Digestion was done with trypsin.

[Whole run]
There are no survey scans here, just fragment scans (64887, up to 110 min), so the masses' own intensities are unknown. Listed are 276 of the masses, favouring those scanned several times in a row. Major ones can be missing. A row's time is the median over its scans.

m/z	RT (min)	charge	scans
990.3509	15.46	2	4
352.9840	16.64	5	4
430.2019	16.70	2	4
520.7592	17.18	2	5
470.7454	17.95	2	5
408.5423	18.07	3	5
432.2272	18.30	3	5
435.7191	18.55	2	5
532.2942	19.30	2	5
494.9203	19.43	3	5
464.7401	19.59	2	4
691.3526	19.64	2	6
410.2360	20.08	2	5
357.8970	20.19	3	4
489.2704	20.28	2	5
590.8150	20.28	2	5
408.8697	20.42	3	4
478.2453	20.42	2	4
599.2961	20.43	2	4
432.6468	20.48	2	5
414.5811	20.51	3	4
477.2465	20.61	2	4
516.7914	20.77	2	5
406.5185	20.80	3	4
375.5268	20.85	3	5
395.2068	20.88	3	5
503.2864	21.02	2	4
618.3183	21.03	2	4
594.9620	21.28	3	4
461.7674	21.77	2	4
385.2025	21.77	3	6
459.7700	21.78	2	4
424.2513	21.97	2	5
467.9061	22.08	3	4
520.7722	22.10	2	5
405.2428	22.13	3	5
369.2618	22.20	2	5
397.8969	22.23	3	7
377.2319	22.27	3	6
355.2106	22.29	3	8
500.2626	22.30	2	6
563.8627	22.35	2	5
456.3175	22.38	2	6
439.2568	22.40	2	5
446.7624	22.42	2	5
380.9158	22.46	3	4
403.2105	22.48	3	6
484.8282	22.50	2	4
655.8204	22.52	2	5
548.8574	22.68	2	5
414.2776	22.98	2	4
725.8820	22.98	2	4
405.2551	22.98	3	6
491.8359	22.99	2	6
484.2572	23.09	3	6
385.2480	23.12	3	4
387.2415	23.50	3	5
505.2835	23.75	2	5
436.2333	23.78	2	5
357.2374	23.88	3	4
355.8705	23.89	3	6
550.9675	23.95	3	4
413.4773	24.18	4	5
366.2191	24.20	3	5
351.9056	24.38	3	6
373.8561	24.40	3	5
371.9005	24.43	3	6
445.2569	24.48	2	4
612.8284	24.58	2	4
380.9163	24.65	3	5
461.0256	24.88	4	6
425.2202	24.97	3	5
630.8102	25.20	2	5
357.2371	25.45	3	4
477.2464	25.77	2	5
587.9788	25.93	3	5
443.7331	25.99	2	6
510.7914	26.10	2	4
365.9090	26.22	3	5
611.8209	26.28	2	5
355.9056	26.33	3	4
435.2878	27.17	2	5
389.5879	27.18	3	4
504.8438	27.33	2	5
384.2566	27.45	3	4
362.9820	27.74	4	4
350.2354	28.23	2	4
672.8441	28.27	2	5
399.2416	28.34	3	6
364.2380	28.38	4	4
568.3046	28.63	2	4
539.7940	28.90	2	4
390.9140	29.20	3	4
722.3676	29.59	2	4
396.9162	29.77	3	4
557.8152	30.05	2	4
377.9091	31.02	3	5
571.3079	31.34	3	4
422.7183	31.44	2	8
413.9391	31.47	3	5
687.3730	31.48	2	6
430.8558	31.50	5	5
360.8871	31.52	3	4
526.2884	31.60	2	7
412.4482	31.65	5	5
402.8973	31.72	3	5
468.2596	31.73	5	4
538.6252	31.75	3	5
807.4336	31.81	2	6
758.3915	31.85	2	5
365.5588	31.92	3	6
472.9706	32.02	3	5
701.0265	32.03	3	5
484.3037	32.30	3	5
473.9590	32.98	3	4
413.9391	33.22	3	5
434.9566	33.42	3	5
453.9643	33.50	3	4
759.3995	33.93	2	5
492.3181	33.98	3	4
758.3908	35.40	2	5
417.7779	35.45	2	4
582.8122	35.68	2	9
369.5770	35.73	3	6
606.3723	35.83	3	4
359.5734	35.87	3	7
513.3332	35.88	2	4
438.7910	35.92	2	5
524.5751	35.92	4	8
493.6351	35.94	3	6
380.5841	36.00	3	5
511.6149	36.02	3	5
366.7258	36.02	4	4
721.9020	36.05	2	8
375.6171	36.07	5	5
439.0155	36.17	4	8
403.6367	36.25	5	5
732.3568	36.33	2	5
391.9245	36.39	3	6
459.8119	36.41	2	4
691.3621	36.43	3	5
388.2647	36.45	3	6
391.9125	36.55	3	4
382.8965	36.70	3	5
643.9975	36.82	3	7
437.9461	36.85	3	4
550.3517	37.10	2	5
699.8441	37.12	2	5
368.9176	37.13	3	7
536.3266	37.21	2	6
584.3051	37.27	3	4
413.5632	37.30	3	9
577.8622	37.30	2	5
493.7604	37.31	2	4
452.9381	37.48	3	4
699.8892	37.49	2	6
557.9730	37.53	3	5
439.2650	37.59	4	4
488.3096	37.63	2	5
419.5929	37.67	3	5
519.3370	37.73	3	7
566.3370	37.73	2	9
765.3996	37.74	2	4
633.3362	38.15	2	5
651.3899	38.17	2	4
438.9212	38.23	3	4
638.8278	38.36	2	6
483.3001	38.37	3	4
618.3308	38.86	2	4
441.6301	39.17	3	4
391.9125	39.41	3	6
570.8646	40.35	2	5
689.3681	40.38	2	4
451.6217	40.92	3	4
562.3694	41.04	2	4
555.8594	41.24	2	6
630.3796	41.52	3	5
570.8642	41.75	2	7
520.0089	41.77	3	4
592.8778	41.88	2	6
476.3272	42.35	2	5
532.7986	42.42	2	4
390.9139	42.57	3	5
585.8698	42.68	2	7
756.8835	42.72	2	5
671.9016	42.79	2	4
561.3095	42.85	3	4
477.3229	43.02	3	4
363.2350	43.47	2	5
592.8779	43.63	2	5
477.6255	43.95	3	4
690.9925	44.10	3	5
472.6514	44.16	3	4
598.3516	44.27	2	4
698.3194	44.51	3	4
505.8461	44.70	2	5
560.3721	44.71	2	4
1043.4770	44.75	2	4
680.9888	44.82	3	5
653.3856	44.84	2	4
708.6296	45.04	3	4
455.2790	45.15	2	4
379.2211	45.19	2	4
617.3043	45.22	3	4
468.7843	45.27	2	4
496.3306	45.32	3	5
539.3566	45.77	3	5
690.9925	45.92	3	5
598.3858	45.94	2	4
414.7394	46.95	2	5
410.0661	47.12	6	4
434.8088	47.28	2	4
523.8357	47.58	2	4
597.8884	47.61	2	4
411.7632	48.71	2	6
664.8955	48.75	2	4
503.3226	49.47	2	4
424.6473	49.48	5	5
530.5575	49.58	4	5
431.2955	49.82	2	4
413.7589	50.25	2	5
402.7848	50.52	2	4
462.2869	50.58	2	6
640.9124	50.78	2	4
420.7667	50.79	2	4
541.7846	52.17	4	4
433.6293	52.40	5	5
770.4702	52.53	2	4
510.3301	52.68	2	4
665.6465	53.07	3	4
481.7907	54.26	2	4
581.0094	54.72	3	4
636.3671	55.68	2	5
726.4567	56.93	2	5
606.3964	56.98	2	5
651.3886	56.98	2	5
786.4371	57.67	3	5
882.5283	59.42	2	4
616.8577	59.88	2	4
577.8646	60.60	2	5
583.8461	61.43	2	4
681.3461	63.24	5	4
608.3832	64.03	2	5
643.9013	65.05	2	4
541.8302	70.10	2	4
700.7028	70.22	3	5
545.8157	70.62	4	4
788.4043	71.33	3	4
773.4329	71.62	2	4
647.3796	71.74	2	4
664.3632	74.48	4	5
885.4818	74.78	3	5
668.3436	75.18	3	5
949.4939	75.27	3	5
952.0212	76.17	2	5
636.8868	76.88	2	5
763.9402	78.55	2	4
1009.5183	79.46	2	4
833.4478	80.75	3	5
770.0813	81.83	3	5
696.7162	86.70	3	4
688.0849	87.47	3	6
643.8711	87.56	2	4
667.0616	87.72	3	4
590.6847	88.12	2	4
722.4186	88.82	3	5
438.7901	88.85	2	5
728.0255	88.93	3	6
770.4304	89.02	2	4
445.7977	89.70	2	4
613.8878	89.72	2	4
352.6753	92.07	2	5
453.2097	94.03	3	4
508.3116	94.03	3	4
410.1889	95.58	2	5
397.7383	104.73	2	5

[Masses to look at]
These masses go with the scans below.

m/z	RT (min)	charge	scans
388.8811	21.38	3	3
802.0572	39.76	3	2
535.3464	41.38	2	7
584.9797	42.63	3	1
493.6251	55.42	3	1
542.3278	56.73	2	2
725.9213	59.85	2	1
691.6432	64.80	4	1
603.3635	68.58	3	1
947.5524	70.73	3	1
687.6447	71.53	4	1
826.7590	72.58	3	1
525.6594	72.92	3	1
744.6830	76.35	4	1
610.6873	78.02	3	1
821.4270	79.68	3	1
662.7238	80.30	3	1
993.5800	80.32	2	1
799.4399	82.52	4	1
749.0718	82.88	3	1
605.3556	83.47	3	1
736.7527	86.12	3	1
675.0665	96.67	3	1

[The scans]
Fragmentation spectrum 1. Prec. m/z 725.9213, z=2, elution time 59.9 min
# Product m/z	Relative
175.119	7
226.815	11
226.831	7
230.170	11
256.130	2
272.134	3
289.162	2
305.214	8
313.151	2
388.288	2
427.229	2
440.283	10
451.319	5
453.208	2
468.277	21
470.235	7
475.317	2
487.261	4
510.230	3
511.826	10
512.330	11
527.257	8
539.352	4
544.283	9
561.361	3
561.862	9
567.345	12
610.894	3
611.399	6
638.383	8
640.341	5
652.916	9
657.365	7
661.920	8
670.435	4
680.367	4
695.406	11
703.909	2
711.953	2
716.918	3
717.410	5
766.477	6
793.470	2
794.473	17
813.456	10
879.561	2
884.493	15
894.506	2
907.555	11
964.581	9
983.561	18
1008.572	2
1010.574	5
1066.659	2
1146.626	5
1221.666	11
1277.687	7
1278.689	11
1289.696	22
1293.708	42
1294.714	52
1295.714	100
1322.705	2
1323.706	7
Candidates:
#1 (+304.21)-YVAGVLGPTNR [99%]
Labelled peaks: {"175.119": "y1", "289.162": "y2", "487.261": "y4", "544.283": "y5", "657.365": "y6", "813.456": "y8", "884.493": "y9", "983.561": "y10", "468.277": "b1", "567.345": "b2", "638.383": "b3", "695.406": "b4", "794.473": "b5", "907.555": "b6", "964.581": "b7", "272.134": "y2-NH3", "470.235": "y4-NH3", "527.257": "y5-NH3", "640.341": "y6-NH3", "440.283": "a1", "539.352": "a2", "766.477": "a5", "879.561": "a6", "716.918": "prec-H2O 2+", "717.410": "prec-NH3 2+", "256.130": "internal GPT", "313.151": "internal PTN", "305.214": "tag ion"}

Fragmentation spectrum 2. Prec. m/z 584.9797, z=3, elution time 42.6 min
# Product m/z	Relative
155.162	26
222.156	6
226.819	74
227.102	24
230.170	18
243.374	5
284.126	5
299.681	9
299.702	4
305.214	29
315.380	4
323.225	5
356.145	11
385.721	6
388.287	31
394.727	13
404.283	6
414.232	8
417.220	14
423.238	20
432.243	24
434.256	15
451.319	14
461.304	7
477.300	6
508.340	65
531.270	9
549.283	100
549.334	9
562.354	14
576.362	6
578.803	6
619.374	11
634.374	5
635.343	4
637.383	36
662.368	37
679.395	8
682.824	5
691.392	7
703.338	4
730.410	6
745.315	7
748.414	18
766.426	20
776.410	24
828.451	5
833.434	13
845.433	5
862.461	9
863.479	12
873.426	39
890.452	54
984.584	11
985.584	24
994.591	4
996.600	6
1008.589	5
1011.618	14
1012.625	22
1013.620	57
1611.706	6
Candidates:
#1 (+304.21)-EDINGGPEEK(+304.21)G [99%]
Labelled peaks: {"508.340": "y2", "637.383": "y3", "766.426": "y4", "863.479": "y5", "432.243": "y5 2+", "434.256": "b1", "549.283": "b2", "662.368": "b3", "776.410": "b4", "833.434": "b5", "890.452": "b6", "619.374": "y3-H2O", "748.414": "y4-H2O", "423.238": "y5-H2O 2+", "531.270": "b2-H2O", "873.426": "b6-NH3", "634.374": "a3", "862.461": "a6", "227.102": "internal PE", "284.126": "internal GPE", "356.145": "internal PEE", "562.354": "internal EK(+304.21)", "691.392": "internal EEK(+304.21)", "305.214": "tag ion"}

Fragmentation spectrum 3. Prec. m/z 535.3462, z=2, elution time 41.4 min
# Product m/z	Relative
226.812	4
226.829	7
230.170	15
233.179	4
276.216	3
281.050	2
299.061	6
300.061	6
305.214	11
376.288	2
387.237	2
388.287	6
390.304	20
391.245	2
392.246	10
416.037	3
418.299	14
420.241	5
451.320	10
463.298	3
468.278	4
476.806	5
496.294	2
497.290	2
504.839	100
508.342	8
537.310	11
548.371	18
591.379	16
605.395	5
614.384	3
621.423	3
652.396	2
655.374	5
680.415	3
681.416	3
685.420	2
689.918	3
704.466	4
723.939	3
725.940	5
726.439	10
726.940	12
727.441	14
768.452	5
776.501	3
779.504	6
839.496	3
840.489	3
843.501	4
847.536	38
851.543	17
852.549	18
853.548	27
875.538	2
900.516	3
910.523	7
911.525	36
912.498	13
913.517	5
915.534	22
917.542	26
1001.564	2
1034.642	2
Candidates: unknown

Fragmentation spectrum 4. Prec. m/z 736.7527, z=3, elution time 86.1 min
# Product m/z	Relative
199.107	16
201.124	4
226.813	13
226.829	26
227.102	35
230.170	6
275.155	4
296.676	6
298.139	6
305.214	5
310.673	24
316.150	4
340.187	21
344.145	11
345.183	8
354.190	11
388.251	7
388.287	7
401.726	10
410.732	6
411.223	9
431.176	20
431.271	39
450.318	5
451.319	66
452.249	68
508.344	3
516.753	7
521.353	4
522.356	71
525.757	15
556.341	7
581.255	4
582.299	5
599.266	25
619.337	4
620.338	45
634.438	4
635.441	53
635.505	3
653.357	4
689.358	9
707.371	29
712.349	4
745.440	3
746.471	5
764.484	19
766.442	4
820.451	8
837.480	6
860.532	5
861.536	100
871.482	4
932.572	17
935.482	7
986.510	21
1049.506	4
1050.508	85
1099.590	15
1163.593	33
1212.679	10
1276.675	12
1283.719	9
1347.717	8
Candidates:
#1 (+304.21)-M(+15.99)PASLDDLLAPELAK(+304.21) [99%]
Labelled peaks: {"451.319": "y1", "522.356": "y2", "635.441": "y3", "764.484": "y4", "861.536": "y5", "431.271": "y5 2+", "932.572": "y6", "452.249": "b1", "620.338": "b3", "707.371": "b4", "820.451": "b5", "935.482": "b6", "1050.508": "b7", "1163.593": "b8", "1276.675": "b9", "1347.717": "b10", "746.471": "y4-H2O", "556.341": "b3-CH4SO", "689.358": "b4-H2O", "871.482": "b6-CH4SO", "986.510": "b7-CH4SO", "1099.590": "b8-CH4SO", "1212.679": "b9-CH4SO", "1283.719": "b10-CH4SO", "199.107": "internal PE-CO", "201.124": "internal SL", "227.102": "internal PE", "298.139": "internal APE", "316.150": "internal SLD", "340.187": "internal PEL", "344.145": "internal LDD", "411.223": "internal LAPE", "431.176": "internal SLDD", "599.266": "internal PASLDD", "305.214": "tag ion"}

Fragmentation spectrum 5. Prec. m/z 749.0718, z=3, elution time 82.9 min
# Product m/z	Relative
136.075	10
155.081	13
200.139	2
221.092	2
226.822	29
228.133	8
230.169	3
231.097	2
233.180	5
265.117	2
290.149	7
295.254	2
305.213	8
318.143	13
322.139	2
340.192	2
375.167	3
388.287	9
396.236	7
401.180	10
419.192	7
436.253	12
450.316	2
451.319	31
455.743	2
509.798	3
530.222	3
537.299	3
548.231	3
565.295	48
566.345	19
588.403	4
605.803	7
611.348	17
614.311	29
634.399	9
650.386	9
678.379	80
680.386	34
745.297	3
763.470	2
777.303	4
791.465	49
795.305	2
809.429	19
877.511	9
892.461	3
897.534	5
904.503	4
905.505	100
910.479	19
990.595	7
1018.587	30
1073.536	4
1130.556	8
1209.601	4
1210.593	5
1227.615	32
Candidates:
#1 (+304.21)-MEILNIPGYTENDK(+304.21) [99%]
Labelled peaks: {"451.319": "y1", "566.345": "y2", "680.386": "y3", "809.429": "y4", "910.479": "y5", "455.743": "y5 2+", "1073.536": "y6", "1130.556": "y7", "1227.615": "y8", "614.311": "y8 2+", "436.253": "b1", "565.295": "b2", "678.379": "b3", "791.465": "b4", "905.505": "b5", "1018.587": "b6", "892.461": "y5-H2O", "1209.601": "y8-H2O", "1210.593": "y8-NH3", "605.803": "y8-NH3 2+", "537.299": "a2", "650.386": "a3", "763.470": "a4", "877.511": "a5", "990.595": "a6", "155.081": "internal PG", "200.139": "internal LN-CO", "221.092": "internal GY", "228.133": "internal LN", "231.097": "internal TE", "265.117": "internal YT", "318.143": "internal PGY", "322.139": "internal GYT", "419.192": "internal PGYT", "548.231": "internal PGYTE", "136.075": "imm. Y", "305.213": "tag ion"}

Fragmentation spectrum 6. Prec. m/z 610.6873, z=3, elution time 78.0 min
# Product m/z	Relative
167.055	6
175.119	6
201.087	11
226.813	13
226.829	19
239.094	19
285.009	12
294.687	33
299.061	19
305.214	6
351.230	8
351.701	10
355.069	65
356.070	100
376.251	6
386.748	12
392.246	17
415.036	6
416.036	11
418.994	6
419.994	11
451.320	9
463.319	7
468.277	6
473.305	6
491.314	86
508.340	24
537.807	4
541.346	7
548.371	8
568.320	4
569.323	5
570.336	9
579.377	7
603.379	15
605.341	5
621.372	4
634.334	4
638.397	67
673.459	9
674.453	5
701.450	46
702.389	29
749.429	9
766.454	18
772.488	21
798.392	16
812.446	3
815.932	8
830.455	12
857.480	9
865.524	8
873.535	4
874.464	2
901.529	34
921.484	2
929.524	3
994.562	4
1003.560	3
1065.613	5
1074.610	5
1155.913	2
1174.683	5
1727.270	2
Candidates:
#1 (+304.21)-SVPLAEVQPGM(+15.99)LLR [99%]
Labelled peaks: {"175.119": "y1", "605.341": "y5", "702.389": "y6", "351.701": "y6 2+", "830.455": "y7", "929.524": "y8", "392.246": "b1", "491.314": "b2", "701.450": "b4", "772.488": "b5", "901.529": "b6", "541.346": "y5-CH4SO", "638.397": "y6-CH4SO", "766.454": "y7-CH4SO", "865.524": "y8-CH4SO", "994.562": "y9-CH4SO", "473.305": "b2-H2O", "463.319": "a2", "673.459": "a4", "873.535": "a6", "305.214": "tag ion"}

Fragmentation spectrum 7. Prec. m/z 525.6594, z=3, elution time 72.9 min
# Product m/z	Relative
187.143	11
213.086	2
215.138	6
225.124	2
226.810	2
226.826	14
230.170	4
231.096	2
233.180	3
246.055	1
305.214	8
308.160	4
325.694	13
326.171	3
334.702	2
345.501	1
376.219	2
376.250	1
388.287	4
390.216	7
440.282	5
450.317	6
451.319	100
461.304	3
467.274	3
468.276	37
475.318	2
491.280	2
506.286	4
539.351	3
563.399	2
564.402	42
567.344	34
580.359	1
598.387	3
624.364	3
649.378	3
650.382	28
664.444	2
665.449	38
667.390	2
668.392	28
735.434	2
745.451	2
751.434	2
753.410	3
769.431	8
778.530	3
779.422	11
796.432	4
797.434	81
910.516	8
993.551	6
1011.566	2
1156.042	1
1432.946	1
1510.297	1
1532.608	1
Candidates:
#1 (+304.21)-YVTEITLK(+304.21) [99%]
Labelled peaks: {"451.319": "y1", "564.402": "y2", "665.449": "y3", "778.530": "y4", "468.276": "b1", "567.344": "b2", "668.392": "b3", "797.434": "b4", "910.516": "b5", "1011.566": "b6", "650.382": "b3-H2O", "779.422": "b4-H2O", "993.551": "b6-H2O", "440.282": "a1", "539.351": "a2", "187.143": "internal IT-CO", "213.086": "internal TE-H2O", "215.138": "internal IT", "231.096": "internal TE", "305.214": "tag ion"}

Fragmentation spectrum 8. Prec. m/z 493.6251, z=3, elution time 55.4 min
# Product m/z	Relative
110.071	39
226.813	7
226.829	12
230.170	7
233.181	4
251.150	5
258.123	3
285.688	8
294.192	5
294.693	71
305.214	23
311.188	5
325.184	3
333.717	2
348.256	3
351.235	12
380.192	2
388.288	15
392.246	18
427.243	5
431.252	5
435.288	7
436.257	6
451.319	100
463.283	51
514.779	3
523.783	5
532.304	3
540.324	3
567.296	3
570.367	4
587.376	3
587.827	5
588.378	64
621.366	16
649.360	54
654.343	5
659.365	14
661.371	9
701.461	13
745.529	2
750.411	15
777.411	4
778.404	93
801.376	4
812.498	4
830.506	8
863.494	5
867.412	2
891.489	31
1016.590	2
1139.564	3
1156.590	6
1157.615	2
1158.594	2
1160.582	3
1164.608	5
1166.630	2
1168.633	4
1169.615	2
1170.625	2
Candidates:
#1 (+304.21)-SAWELHK(+304.21) [99%]
Labelled peaks: {"451.319": "y1", "588.378": "y2", "294.693": "y2 2+", "701.461": "y3", "351.235": "y3 2+", "830.506": "y4", "1016.590": "y5", "392.246": "b1", "463.283": "b2", "649.360": "b3", "778.404": "b4", "891.489": "b5", "514.779": "b6 2+", "570.367": "y2-H2O", "812.498": "y4-H2O", "435.288": "a2", "621.366": "a3", "750.411": "a4", "863.494": "a5", "251.150": "internal LH", "258.123": "internal AW", "380.192": "internal ELH", "110.071": "imm. H", "305.214": "tag ion"}

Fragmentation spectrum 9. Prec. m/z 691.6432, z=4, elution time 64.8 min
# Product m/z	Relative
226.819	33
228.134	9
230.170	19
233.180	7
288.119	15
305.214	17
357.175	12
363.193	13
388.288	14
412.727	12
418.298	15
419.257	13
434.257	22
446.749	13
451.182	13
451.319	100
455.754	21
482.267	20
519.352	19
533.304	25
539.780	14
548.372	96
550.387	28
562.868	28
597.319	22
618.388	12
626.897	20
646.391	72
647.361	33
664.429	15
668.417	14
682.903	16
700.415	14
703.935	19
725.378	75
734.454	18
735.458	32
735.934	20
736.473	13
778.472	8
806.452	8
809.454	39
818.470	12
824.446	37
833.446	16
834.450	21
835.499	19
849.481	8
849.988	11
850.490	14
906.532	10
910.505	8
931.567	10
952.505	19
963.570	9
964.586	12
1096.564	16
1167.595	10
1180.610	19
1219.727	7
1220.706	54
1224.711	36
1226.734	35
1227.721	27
Candidates:
#1 (+304.21)-EYQVQLDIAM(+15.99)QSGK(+304.21)PK(+304.21) [99%]
Labelled peaks: {"451.319": "y1", "548.372": "y2", "519.352": "y4 2+", "562.868": "y5 2+", "626.897": "y6 2+", "700.415": "y7 2+", "735.934": "y8 2+", "849.988": "y10 2+", "906.532": "y11 2+", "434.257": "b1", "597.319": "b2", "725.378": "b3", "824.446": "b4", "952.505": "b5", "1180.610": "b7", "618.388": "y6-NH3 2+", "668.417": "y7-CH4SO 2+", "703.935": "y8-CH4SO 2+", "357.175": "internal QLD", "305.214": "tag ion", "850.490": "y10 2+ 13C"}

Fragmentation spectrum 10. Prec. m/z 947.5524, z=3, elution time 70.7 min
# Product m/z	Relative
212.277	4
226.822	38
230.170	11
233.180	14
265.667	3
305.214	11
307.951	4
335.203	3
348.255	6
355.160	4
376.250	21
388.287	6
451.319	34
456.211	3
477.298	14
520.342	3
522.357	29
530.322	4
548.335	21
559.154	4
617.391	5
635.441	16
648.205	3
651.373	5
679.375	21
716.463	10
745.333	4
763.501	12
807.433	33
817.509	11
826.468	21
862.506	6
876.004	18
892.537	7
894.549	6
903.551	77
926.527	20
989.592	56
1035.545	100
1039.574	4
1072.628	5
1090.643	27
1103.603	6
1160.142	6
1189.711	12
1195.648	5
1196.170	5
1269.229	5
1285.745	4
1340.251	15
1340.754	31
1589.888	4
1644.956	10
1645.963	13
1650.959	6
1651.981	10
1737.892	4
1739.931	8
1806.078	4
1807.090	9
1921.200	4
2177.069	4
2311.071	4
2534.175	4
Candidates:
#1 (+304.21)-ATAMQIDPSK(+304.21)VTPEQLAK(+304.21) [99%]
Labelled peaks: {"451.319": "y1", "522.357": "y2", "635.441": "y3", "763.501": "y4", "892.537": "y5", "989.592": "y6", "1090.643": "y7", "1189.711": "y8", "903.551": "y11 2+", "376.250": "b1", "477.298": "b2", "548.335": "b3", "679.375": "b4", "807.433": "b5", "1035.545": "b7", "826.468": "b10 2+", "876.004": "b11 2+", "926.527": "b12 2+", "1039.574": "b14 2+", "1103.603": "b15 2+", "1160.142": "b16 2+", "1072.628": "y7-H2O", "894.549": "y11-H2O 2+", "530.322": "b3-H2O", "348.255": "a1", "520.342": "a3", "355.160": "internal PEQ", "456.211": "internal TPEQ", "617.391": "internal PSK(+304.21)", "716.463": "internal PSK(+304.21)V", "817.509": "internal PSK(+304.21)VT", "305.214": "tag ion"}

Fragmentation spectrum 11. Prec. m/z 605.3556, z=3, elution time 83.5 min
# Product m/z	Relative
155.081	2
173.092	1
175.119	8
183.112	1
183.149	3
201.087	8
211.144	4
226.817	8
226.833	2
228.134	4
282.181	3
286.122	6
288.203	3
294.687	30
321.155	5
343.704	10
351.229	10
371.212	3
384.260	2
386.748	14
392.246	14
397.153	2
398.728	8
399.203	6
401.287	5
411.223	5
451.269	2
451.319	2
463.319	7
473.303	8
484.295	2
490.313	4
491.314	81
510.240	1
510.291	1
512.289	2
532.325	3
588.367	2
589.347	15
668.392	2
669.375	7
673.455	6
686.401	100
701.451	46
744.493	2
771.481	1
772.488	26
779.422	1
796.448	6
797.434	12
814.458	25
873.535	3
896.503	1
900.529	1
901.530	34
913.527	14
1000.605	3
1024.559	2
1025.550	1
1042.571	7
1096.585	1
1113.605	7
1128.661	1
Against scan 6, this peptide measures about 16.00 Da lighter. Recurring here: scan 6's b1, b2, b4, b5, b6 and y1. Shifted by that mass, divided by the ion's charge: scan 6's y5 to 589.347, y6 to 686.401, y6 2+ to 343.704, y7 to 814.458, y8 to 913.527.
Candidates:
#1 (+304.21)-SVPLAEVQPGMLLR [99%]
Labelled peaks: {"175.119": "y1", "288.203": "y2", "401.287": "y3", "532.325": "y4", "589.347": "y5", "686.401": "y6", "343.704": "y6 2+", "814.458": "y7", "913.527": "y8", "1042.571": "y9", "1113.605": "y10", "392.246": "b1", "491.314": "b2", "588.367": "b3", "701.451": "b4", "772.488": "b5", "901.530": "b6", "1000.605": "b7", "1128.661": "b8", "384.260": "y3-NH3", "669.375": "y6-NH3", "797.434": "y7-NH3", "896.503": "y8-NH3", "1024.559": "y9-H2O", "1025.550": "y9-NH3", "1096.585": "y10-NH3", "473.303": "b2-H2O", "463.319": "a2", "673.455": "a4", "744.493": "a5", "873.535": "a6", "155.081": "internal PG", "173.092": "internal AE-CO", "183.149": "internal PL-CO", "201.087": "internal AE", "211.144": "internal PL", "228.134": "internal VQ", "282.181": "internal PLA", "286.122": "internal PGM", "399.203": "internal PGML", "411.223": "internal PLAE", "510.291": "internal PLAEV", "512.289": "internal PGMLL"}

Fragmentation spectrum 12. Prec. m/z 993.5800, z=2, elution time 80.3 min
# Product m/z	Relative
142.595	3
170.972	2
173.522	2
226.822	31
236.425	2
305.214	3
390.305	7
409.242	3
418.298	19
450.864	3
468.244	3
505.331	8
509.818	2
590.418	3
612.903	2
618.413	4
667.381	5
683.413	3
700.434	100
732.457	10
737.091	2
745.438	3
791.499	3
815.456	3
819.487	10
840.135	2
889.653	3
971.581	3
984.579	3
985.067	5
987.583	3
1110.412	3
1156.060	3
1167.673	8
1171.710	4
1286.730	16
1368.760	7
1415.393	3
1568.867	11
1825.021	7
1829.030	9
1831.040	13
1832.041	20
Candidates:
#1 (+304.21)-ISINSPALADPTLITR [99%]
Labelled peaks: {"700.434": "y6", "815.456": "y7", "1167.673": "y11", "1368.760": "y13", "1568.867": "y15", "418.298": "b1", "505.331": "b2", "618.413": "b3", "732.457": "b4", "819.487": "b5", "987.583": "b7", "1171.710": "b9", "1286.730": "b10", "683.413": "y6-NH3", "390.305": "a1", "590.418": "a3", "791.499": "a5", "984.579": "prec-H2O 2+", "985.067": "prec-NH3 2+", "468.244": "internal PALAD", "305.214": "tag ion"}

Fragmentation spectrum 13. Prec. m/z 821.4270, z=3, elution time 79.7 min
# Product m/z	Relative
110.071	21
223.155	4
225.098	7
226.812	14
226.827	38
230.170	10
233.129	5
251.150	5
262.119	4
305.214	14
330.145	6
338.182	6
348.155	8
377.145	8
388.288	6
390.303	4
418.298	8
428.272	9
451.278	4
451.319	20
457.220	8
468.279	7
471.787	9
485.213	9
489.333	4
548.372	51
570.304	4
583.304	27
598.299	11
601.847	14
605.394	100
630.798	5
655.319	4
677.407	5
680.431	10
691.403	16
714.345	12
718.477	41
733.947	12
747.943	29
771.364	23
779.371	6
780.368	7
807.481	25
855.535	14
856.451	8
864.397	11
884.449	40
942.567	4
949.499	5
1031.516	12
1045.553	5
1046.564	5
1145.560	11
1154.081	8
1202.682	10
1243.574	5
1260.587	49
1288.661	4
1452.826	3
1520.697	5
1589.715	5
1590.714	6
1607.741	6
Candidates:
#1 (+304.21)-YDMGLFNDPYSHLGPK(+304.21) [99%]
Labelled peaks: {"451.319": "y1", "548.372": "y2", "605.394": "y3", "718.477": "y4", "855.535": "y5", "428.272": "y5 2+", "942.567": "y6", "471.787": "y6 2+", "1202.682": "y8", "601.847": "y8 2+", "468.279": "b1", "583.304": "b2", "714.345": "b3", "771.364": "b4", "884.449": "b5", "1031.516": "b6", "1145.560": "b7", "1260.587": "b8", "1520.697": "b10", "1607.741": "b11", "1589.715": "b11-H2O", "1590.714": "b11-NH3", "856.451": "a5", "223.155": "internal HL-CO", "225.098": "internal SH", "251.150": "internal HL", "262.119": "internal FN", "330.145": "internal PYS-H2O", "338.182": "internal SHL", "348.155": "internal PYS", "377.145": "internal FND", "485.213": "internal PYSH", "598.299": "internal PYSHL", "655.319": "internal PYSHLG", "110.071": "imm. H", "305.214": "tag ion"}

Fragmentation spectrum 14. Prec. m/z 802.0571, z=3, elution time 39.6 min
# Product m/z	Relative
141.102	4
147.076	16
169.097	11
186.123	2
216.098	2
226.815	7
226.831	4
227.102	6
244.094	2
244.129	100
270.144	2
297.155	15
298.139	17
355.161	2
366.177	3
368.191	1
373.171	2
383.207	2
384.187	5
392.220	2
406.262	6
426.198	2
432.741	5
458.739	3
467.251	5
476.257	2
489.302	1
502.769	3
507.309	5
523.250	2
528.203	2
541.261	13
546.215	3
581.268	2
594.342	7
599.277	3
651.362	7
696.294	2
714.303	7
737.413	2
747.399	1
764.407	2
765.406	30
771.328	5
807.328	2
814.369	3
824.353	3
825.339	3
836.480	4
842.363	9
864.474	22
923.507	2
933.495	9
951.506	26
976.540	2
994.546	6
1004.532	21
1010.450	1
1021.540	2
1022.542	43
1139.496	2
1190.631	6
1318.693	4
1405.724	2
Candidates:
#1 (+304.21)-TTSGNVSAPAQSSQDGAPAEPQ [99%]
Labelled peaks: {"147.076": "y1", "244.129": "y2", "373.171": "y3", "541.261": "y5", "406.262": "b1", "507.309": "b2", "594.342": "b3", "651.362": "b4", "765.406": "b5", "864.474": "b6", "951.506": "b7", "1022.542": "b8", "1190.631": "b10", "1318.693": "b11", "1405.724": "b12", "227.102": "y2-NH3", "355.161": "y3-H2O", "426.198": "y4-H2O", "523.250": "y5-H2O", "489.302": "b2-H2O", "747.399": "b5-H2O", "933.495": "b7-H2O", "1004.532": "b8-H2O", "737.413": "a5", "836.480": "a6", "923.507": "a7", "994.546": "a8", "141.102": "internal AP-CO", "169.097": "internal AP", "216.098": "internal QS", "244.094": "internal QD", "297.155": "internal PAQ", "298.139": "internal PAE", "368.191": "internal APAQ", "384.187": "internal PAQS", "599.277": "internal PAQSSQ"}

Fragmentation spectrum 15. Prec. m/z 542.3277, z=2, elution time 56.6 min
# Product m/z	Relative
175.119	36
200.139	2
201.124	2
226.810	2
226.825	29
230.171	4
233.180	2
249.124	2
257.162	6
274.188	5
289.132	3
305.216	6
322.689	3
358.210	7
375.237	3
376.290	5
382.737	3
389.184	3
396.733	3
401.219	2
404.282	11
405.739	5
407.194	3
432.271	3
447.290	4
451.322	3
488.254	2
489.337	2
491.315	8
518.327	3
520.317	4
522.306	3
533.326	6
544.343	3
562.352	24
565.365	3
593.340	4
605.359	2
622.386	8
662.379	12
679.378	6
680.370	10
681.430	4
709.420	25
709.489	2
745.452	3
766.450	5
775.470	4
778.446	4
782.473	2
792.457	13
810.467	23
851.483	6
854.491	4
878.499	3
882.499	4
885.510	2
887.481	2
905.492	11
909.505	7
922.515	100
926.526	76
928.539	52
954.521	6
Candidates:
#1 (+304.21)-VSAFTVR [99%]
Labelled peaks: {"175.119": "y1", "274.188": "y2", "375.237": "y3", "522.306": "y4", "593.340": "y5", "680.370": "y6", "404.282": "b1", "491.315": "b2", "562.352": "b3", "709.420": "b4", "810.467": "b5", "257.162": "y2-NH3", "358.210": "y3-NH3", "544.343": "b3-H2O", "792.457": "b5-H2O", "376.290": "a1", "681.430": "a4", "782.473": "a5", "533.326": "prec-H2O 2+", "407.194": "internal SAFT", "305.216": "tag ion"}
Apparently also in the isolation window: (+304.21)-AAASGLNLGGGK(+304.21) (3+, m/z 541.99): b2 447.290, y1 451.322, b3 518.327, y3 565.365, b4 605.359, y4 622.386, b5 662.379

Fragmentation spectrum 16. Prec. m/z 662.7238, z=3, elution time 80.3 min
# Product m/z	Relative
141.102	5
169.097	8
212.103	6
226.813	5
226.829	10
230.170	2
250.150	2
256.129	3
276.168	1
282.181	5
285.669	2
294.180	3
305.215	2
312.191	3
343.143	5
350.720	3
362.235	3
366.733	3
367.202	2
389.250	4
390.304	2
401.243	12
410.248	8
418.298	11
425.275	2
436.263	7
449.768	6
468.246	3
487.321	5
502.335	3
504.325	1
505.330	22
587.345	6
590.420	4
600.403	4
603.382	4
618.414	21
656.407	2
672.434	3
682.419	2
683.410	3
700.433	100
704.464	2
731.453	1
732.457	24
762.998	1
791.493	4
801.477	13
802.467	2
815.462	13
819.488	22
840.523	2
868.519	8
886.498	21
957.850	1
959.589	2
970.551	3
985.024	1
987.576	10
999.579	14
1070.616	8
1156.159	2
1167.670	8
Same neutral mass as scan 12, at another charge and at about the same time. Recurring here: scan 12's b2, b3, b4, b5, b7, y6, y7 and y11.
Candidates:
#1 (+304.21)-ISINSPALADPTLITR [99%]
Labelled peaks: {"276.168": "y2", "389.250": "y3", "502.335": "y4", "603.382": "y5", "700.433": "y6", "350.720": "y6 2+", "815.462": "y7", "886.498": "y8", "999.579": "y9", "1070.616": "y10", "1167.670": "y11", "418.298": "b1", "505.330": "b2", "618.414": "b3", "732.457": "b4", "819.488": "b5", "987.576": "b7", "682.419": "y6-H2O", "683.410": "y6-NH3", "487.321": "b2-H2O", "600.403": "b3-H2O", "801.477": "b5-H2O", "802.467": "b5-NH3", "970.551": "b7-NH3", "390.304": "a1", "590.420": "a3", "704.464": "a4", "791.493": "a5", "959.589": "a7", "141.102": "internal PA-CO", "169.097": "internal PA", "256.129": "internal SPA", "282.181": "internal PAL", "294.180": "internal PTL-H2O", "312.191": "internal PTL", "425.275": "internal PTLI", "468.246": "internal PALAD", "305.215": "tag ion"}

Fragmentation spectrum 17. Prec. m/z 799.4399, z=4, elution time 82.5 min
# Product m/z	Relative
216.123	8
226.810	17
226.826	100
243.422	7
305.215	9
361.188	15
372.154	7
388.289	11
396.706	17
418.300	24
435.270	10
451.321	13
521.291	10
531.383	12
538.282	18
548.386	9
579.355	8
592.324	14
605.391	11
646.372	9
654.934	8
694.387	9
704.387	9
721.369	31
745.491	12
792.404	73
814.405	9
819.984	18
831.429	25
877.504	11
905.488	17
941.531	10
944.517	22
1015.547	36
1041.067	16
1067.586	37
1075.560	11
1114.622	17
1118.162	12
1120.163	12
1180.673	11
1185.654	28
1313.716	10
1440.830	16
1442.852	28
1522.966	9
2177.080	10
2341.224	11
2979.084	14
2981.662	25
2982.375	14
Candidates:
#1 (+304.21)-TDAEALTSLK(+304.21)DQQAVAIQMHFLR [99%]
Labelled peaks: {"435.270": "y3", "831.429": "y6", "944.517": "y7", "1015.547": "y8", "1114.622": "y9", "1185.654": "y10", "1313.716": "y11", "521.291": "b2", "592.324": "b3", "721.369": "b4", "792.404": "b5", "905.488": "b6", "819.984": "b10 2+", "877.504": "b11 2+", "941.531": "b12 2+", "1041.067": "b14 2+", "814.405": "y6-NH3", "1075.560": "b8-H2O", "372.154": "internal DQQ", "305.215": "tag ion"}

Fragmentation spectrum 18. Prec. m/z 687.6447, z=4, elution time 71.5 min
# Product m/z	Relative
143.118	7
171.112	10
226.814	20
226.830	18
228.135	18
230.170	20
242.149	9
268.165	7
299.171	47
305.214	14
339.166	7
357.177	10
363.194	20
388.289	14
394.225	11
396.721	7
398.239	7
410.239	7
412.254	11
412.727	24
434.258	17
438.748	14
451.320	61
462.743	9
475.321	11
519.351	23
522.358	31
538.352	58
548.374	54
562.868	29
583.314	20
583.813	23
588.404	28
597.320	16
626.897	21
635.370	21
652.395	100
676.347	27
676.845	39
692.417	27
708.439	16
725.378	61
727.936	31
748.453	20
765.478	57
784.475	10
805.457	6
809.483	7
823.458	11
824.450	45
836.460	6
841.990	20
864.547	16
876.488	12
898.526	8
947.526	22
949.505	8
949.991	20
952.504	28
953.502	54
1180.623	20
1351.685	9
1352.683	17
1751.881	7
Relative to scan 9, this peptide measures about 15.99 Da lighter. Recurring here: that scan's b4, b5, b7, y1, y2, y4 2+, y5 2+ and y6 2+. Moved by the same mass, divided by the ion's charge: that scan's y7 2+ to 692.417, y8 2+ to 727.936, y10 2+ to 841.990, y11 2+ to 898.526.
Candidates:
#1 (+304.21)-EYQVQLDIAMQSGK(+304.21)PK(+304.21) [99%]
Labelled peaks: {"451.320": "y1", "548.374": "y2", "519.351": "y4 2+", "562.868": "y5 2+", "626.897": "y6 2+", "692.417": "y7 2+", "727.936": "y8 2+", "784.475": "y9 2+", "841.990": "y10 2+", "898.526": "y11 2+", "434.258": "b1", "597.320": "b2", "725.378": "b3", "824.450": "b4", "952.504": "b5", "1180.623": "b7", "357.177": "internal QLD", "305.214": "tag ion"}

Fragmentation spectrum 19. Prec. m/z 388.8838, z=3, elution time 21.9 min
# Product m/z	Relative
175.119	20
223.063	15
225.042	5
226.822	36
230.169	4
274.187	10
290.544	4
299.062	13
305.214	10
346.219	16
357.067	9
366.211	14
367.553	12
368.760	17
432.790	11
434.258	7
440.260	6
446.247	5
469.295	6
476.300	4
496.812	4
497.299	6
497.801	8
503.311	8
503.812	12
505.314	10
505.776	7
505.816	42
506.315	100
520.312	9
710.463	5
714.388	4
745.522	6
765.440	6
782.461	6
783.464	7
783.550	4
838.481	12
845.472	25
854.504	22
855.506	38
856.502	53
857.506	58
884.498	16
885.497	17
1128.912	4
Candidates: not identified

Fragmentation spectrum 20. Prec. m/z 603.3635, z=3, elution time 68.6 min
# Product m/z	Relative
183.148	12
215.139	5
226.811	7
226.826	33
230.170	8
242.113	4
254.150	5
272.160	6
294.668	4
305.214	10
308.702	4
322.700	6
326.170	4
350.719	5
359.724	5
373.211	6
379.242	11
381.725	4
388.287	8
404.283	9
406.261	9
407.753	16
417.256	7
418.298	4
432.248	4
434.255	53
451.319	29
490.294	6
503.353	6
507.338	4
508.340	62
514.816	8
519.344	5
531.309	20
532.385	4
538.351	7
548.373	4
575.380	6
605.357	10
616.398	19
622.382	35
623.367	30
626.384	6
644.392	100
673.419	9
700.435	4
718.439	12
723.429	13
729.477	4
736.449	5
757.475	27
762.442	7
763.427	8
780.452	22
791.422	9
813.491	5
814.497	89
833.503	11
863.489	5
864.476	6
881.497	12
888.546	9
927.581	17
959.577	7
Candidates:
#1 (+304.21)-EPIIGLTGTNGK(+304.21) [99%]
Labelled peaks: {"451.319": "y1", "508.340": "y2", "622.382": "y3", "723.429": "y4", "780.452": "y5", "881.497": "y6", "434.255": "b1", "531.309": "b2", "644.392": "b3", "757.475": "b4", "814.497": "b5", "927.581": "b6", "605.357": "y3-NH3", "762.442": "y5-H2O", "763.427": "y5-NH3", "381.725": "y5-H2O 2+", "863.489": "y6-H2O", "864.476": "y6-NH3", "432.248": "y6-H2O 2+", "626.384": "b3-H2O", "406.261": "a1", "616.398": "a3", "729.477": "a4", "215.139": "internal LT", "254.150": "internal GLT-H2O", "272.160": "internal GLT", "305.214": "tag ion"}

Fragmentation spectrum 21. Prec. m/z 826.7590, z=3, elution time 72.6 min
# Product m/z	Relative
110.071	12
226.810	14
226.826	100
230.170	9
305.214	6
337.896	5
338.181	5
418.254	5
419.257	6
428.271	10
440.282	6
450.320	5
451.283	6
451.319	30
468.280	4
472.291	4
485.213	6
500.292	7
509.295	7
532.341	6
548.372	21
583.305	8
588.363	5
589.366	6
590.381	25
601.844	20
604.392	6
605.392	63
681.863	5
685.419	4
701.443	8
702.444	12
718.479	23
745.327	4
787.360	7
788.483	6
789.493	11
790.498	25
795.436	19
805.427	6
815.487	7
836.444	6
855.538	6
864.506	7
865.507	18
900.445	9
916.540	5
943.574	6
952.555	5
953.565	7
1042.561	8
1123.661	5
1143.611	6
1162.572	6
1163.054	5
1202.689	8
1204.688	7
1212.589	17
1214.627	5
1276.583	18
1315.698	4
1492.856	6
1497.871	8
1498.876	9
Relative to scan 13, the neutral mass is about 16.00 Da heavier. The peaks in common include scan 13's y1, y2, y3, y4, y5, y5 2+, y8 and y8 2+. Shifted by that mass: scan 13's b4 to 787.360, b5 to 900.445, b8 to 1276.583.
Candidates:
#1 (+304.21)-YDM(+15.99)GLFNDPYSHLGPK(+304.21) [99%]
Labelled peaks: {"451.319": "y1", "548.372": "y2", "605.392": "y3", "718.479": "y4", "855.538": "y5", "428.271": "y5 2+", "1202.689": "y8", "601.844": "y8 2+", "468.280": "b1", "583.305": "b2", "787.360": "b4", "900.445": "b5", "1276.583": "b8", "588.363": "y3-NH3", "701.443": "y4-NH3", "836.444": "b5-CH4SO", "1212.589": "b8-CH4SO", "440.282": "a1", "805.427": "prec-CH4SO 3+", "338.181": "internal SHL", "485.213": "internal PYSH", "110.071": "imm. H", "305.214": "tag ion"}

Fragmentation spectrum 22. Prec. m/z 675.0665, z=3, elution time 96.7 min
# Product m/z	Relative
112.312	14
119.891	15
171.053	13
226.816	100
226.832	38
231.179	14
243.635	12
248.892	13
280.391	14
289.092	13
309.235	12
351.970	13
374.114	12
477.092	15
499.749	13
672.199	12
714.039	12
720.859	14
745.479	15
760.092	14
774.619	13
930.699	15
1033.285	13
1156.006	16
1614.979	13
Candidates: none found

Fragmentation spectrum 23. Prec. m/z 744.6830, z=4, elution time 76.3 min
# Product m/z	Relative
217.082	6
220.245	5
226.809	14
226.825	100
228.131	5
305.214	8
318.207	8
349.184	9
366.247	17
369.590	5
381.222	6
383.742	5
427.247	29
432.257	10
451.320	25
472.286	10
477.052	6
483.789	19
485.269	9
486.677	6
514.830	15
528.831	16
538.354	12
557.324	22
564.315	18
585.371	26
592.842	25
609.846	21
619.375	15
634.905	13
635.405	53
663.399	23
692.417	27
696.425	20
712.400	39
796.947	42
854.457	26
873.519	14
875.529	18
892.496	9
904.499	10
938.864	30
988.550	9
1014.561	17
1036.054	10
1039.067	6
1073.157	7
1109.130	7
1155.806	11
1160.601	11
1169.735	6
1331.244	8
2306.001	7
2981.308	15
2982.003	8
Candidates:
#1 (+304.21)-RANIPSILVN(+0.98)K(+304.21)GDVIQVAESSR [90%]
Labelled peaks: {"349.184": "y3", "988.550": "y9", "1160.601": "y11", "796.947": "y12 2+", "854.457": "y13 2+", "1109.130": "y18 2+", "472.286": "b6 2+", "528.831": "b7 2+", "1169.735": "b8", "585.371": "b8 2+", "634.905": "b9 2+", "692.417": "b10 2+", "663.399": "b13 3+", "696.425": "b14 3+", "305.214": "tag ion"}

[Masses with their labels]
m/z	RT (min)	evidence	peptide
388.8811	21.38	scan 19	unknown
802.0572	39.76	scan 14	(+304.21)-TTSGNVSAPAQSSQDGAPAEPQ
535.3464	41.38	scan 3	unknown
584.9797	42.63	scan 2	(+304.21)-EDINGGPEEK(+304.21)G
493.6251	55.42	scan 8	(+304.21)-SAWELHK(+304.21)
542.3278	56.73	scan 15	(+304.21)-VSAFTVR
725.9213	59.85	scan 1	(+304.21)-YVAGVLGPTNR
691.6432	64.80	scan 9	(+304.21)-EYQVQLDIAM(+15.99)QSGK(+304.21)PK(+304.21)
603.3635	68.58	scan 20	(+304.21)-EPIIGLTGTNGK(+304.21)
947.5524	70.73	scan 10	(+304.21)-ATAMQIDPSK(+304.21)VTPEQLAK(+304.21)
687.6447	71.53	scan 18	(+304.21)-EYQVQLDIAMQSGK(+304.21)PK(+304.21)
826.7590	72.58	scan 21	(+304.21)-YDM(+15.99)GLFNDPYSHLGPK(+304.21)
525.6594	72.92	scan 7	(+304.21)-YVTEITLK(+304.21)
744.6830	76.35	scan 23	(+304.21)-RANIPSILVN(+0.98)K(+304.21)GDVIQVAESSR
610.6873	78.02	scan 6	(+304.21)-SVPLAEVQPGM(+15.99)LLR
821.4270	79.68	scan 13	(+304.21)-YDMGLFNDPYSHLGPK(+304.21)
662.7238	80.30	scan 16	(+304.21)-ISINSPALADPTLITR
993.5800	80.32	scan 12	(+304.21)-ISINSPALADPTLITR
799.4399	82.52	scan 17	(+304.21)-TDAEALTSLK(+304.21)DQQAVAIQMHFLR
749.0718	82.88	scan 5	(+304.21)-MEILNIPGYTENDK(+304.21)
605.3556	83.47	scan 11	(+304.21)-SVPLAEVQPGMLLR
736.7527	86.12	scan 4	(+304.21)-M(+15.99)PASLDDLLAPELAK(+304.21)
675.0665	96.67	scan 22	unknown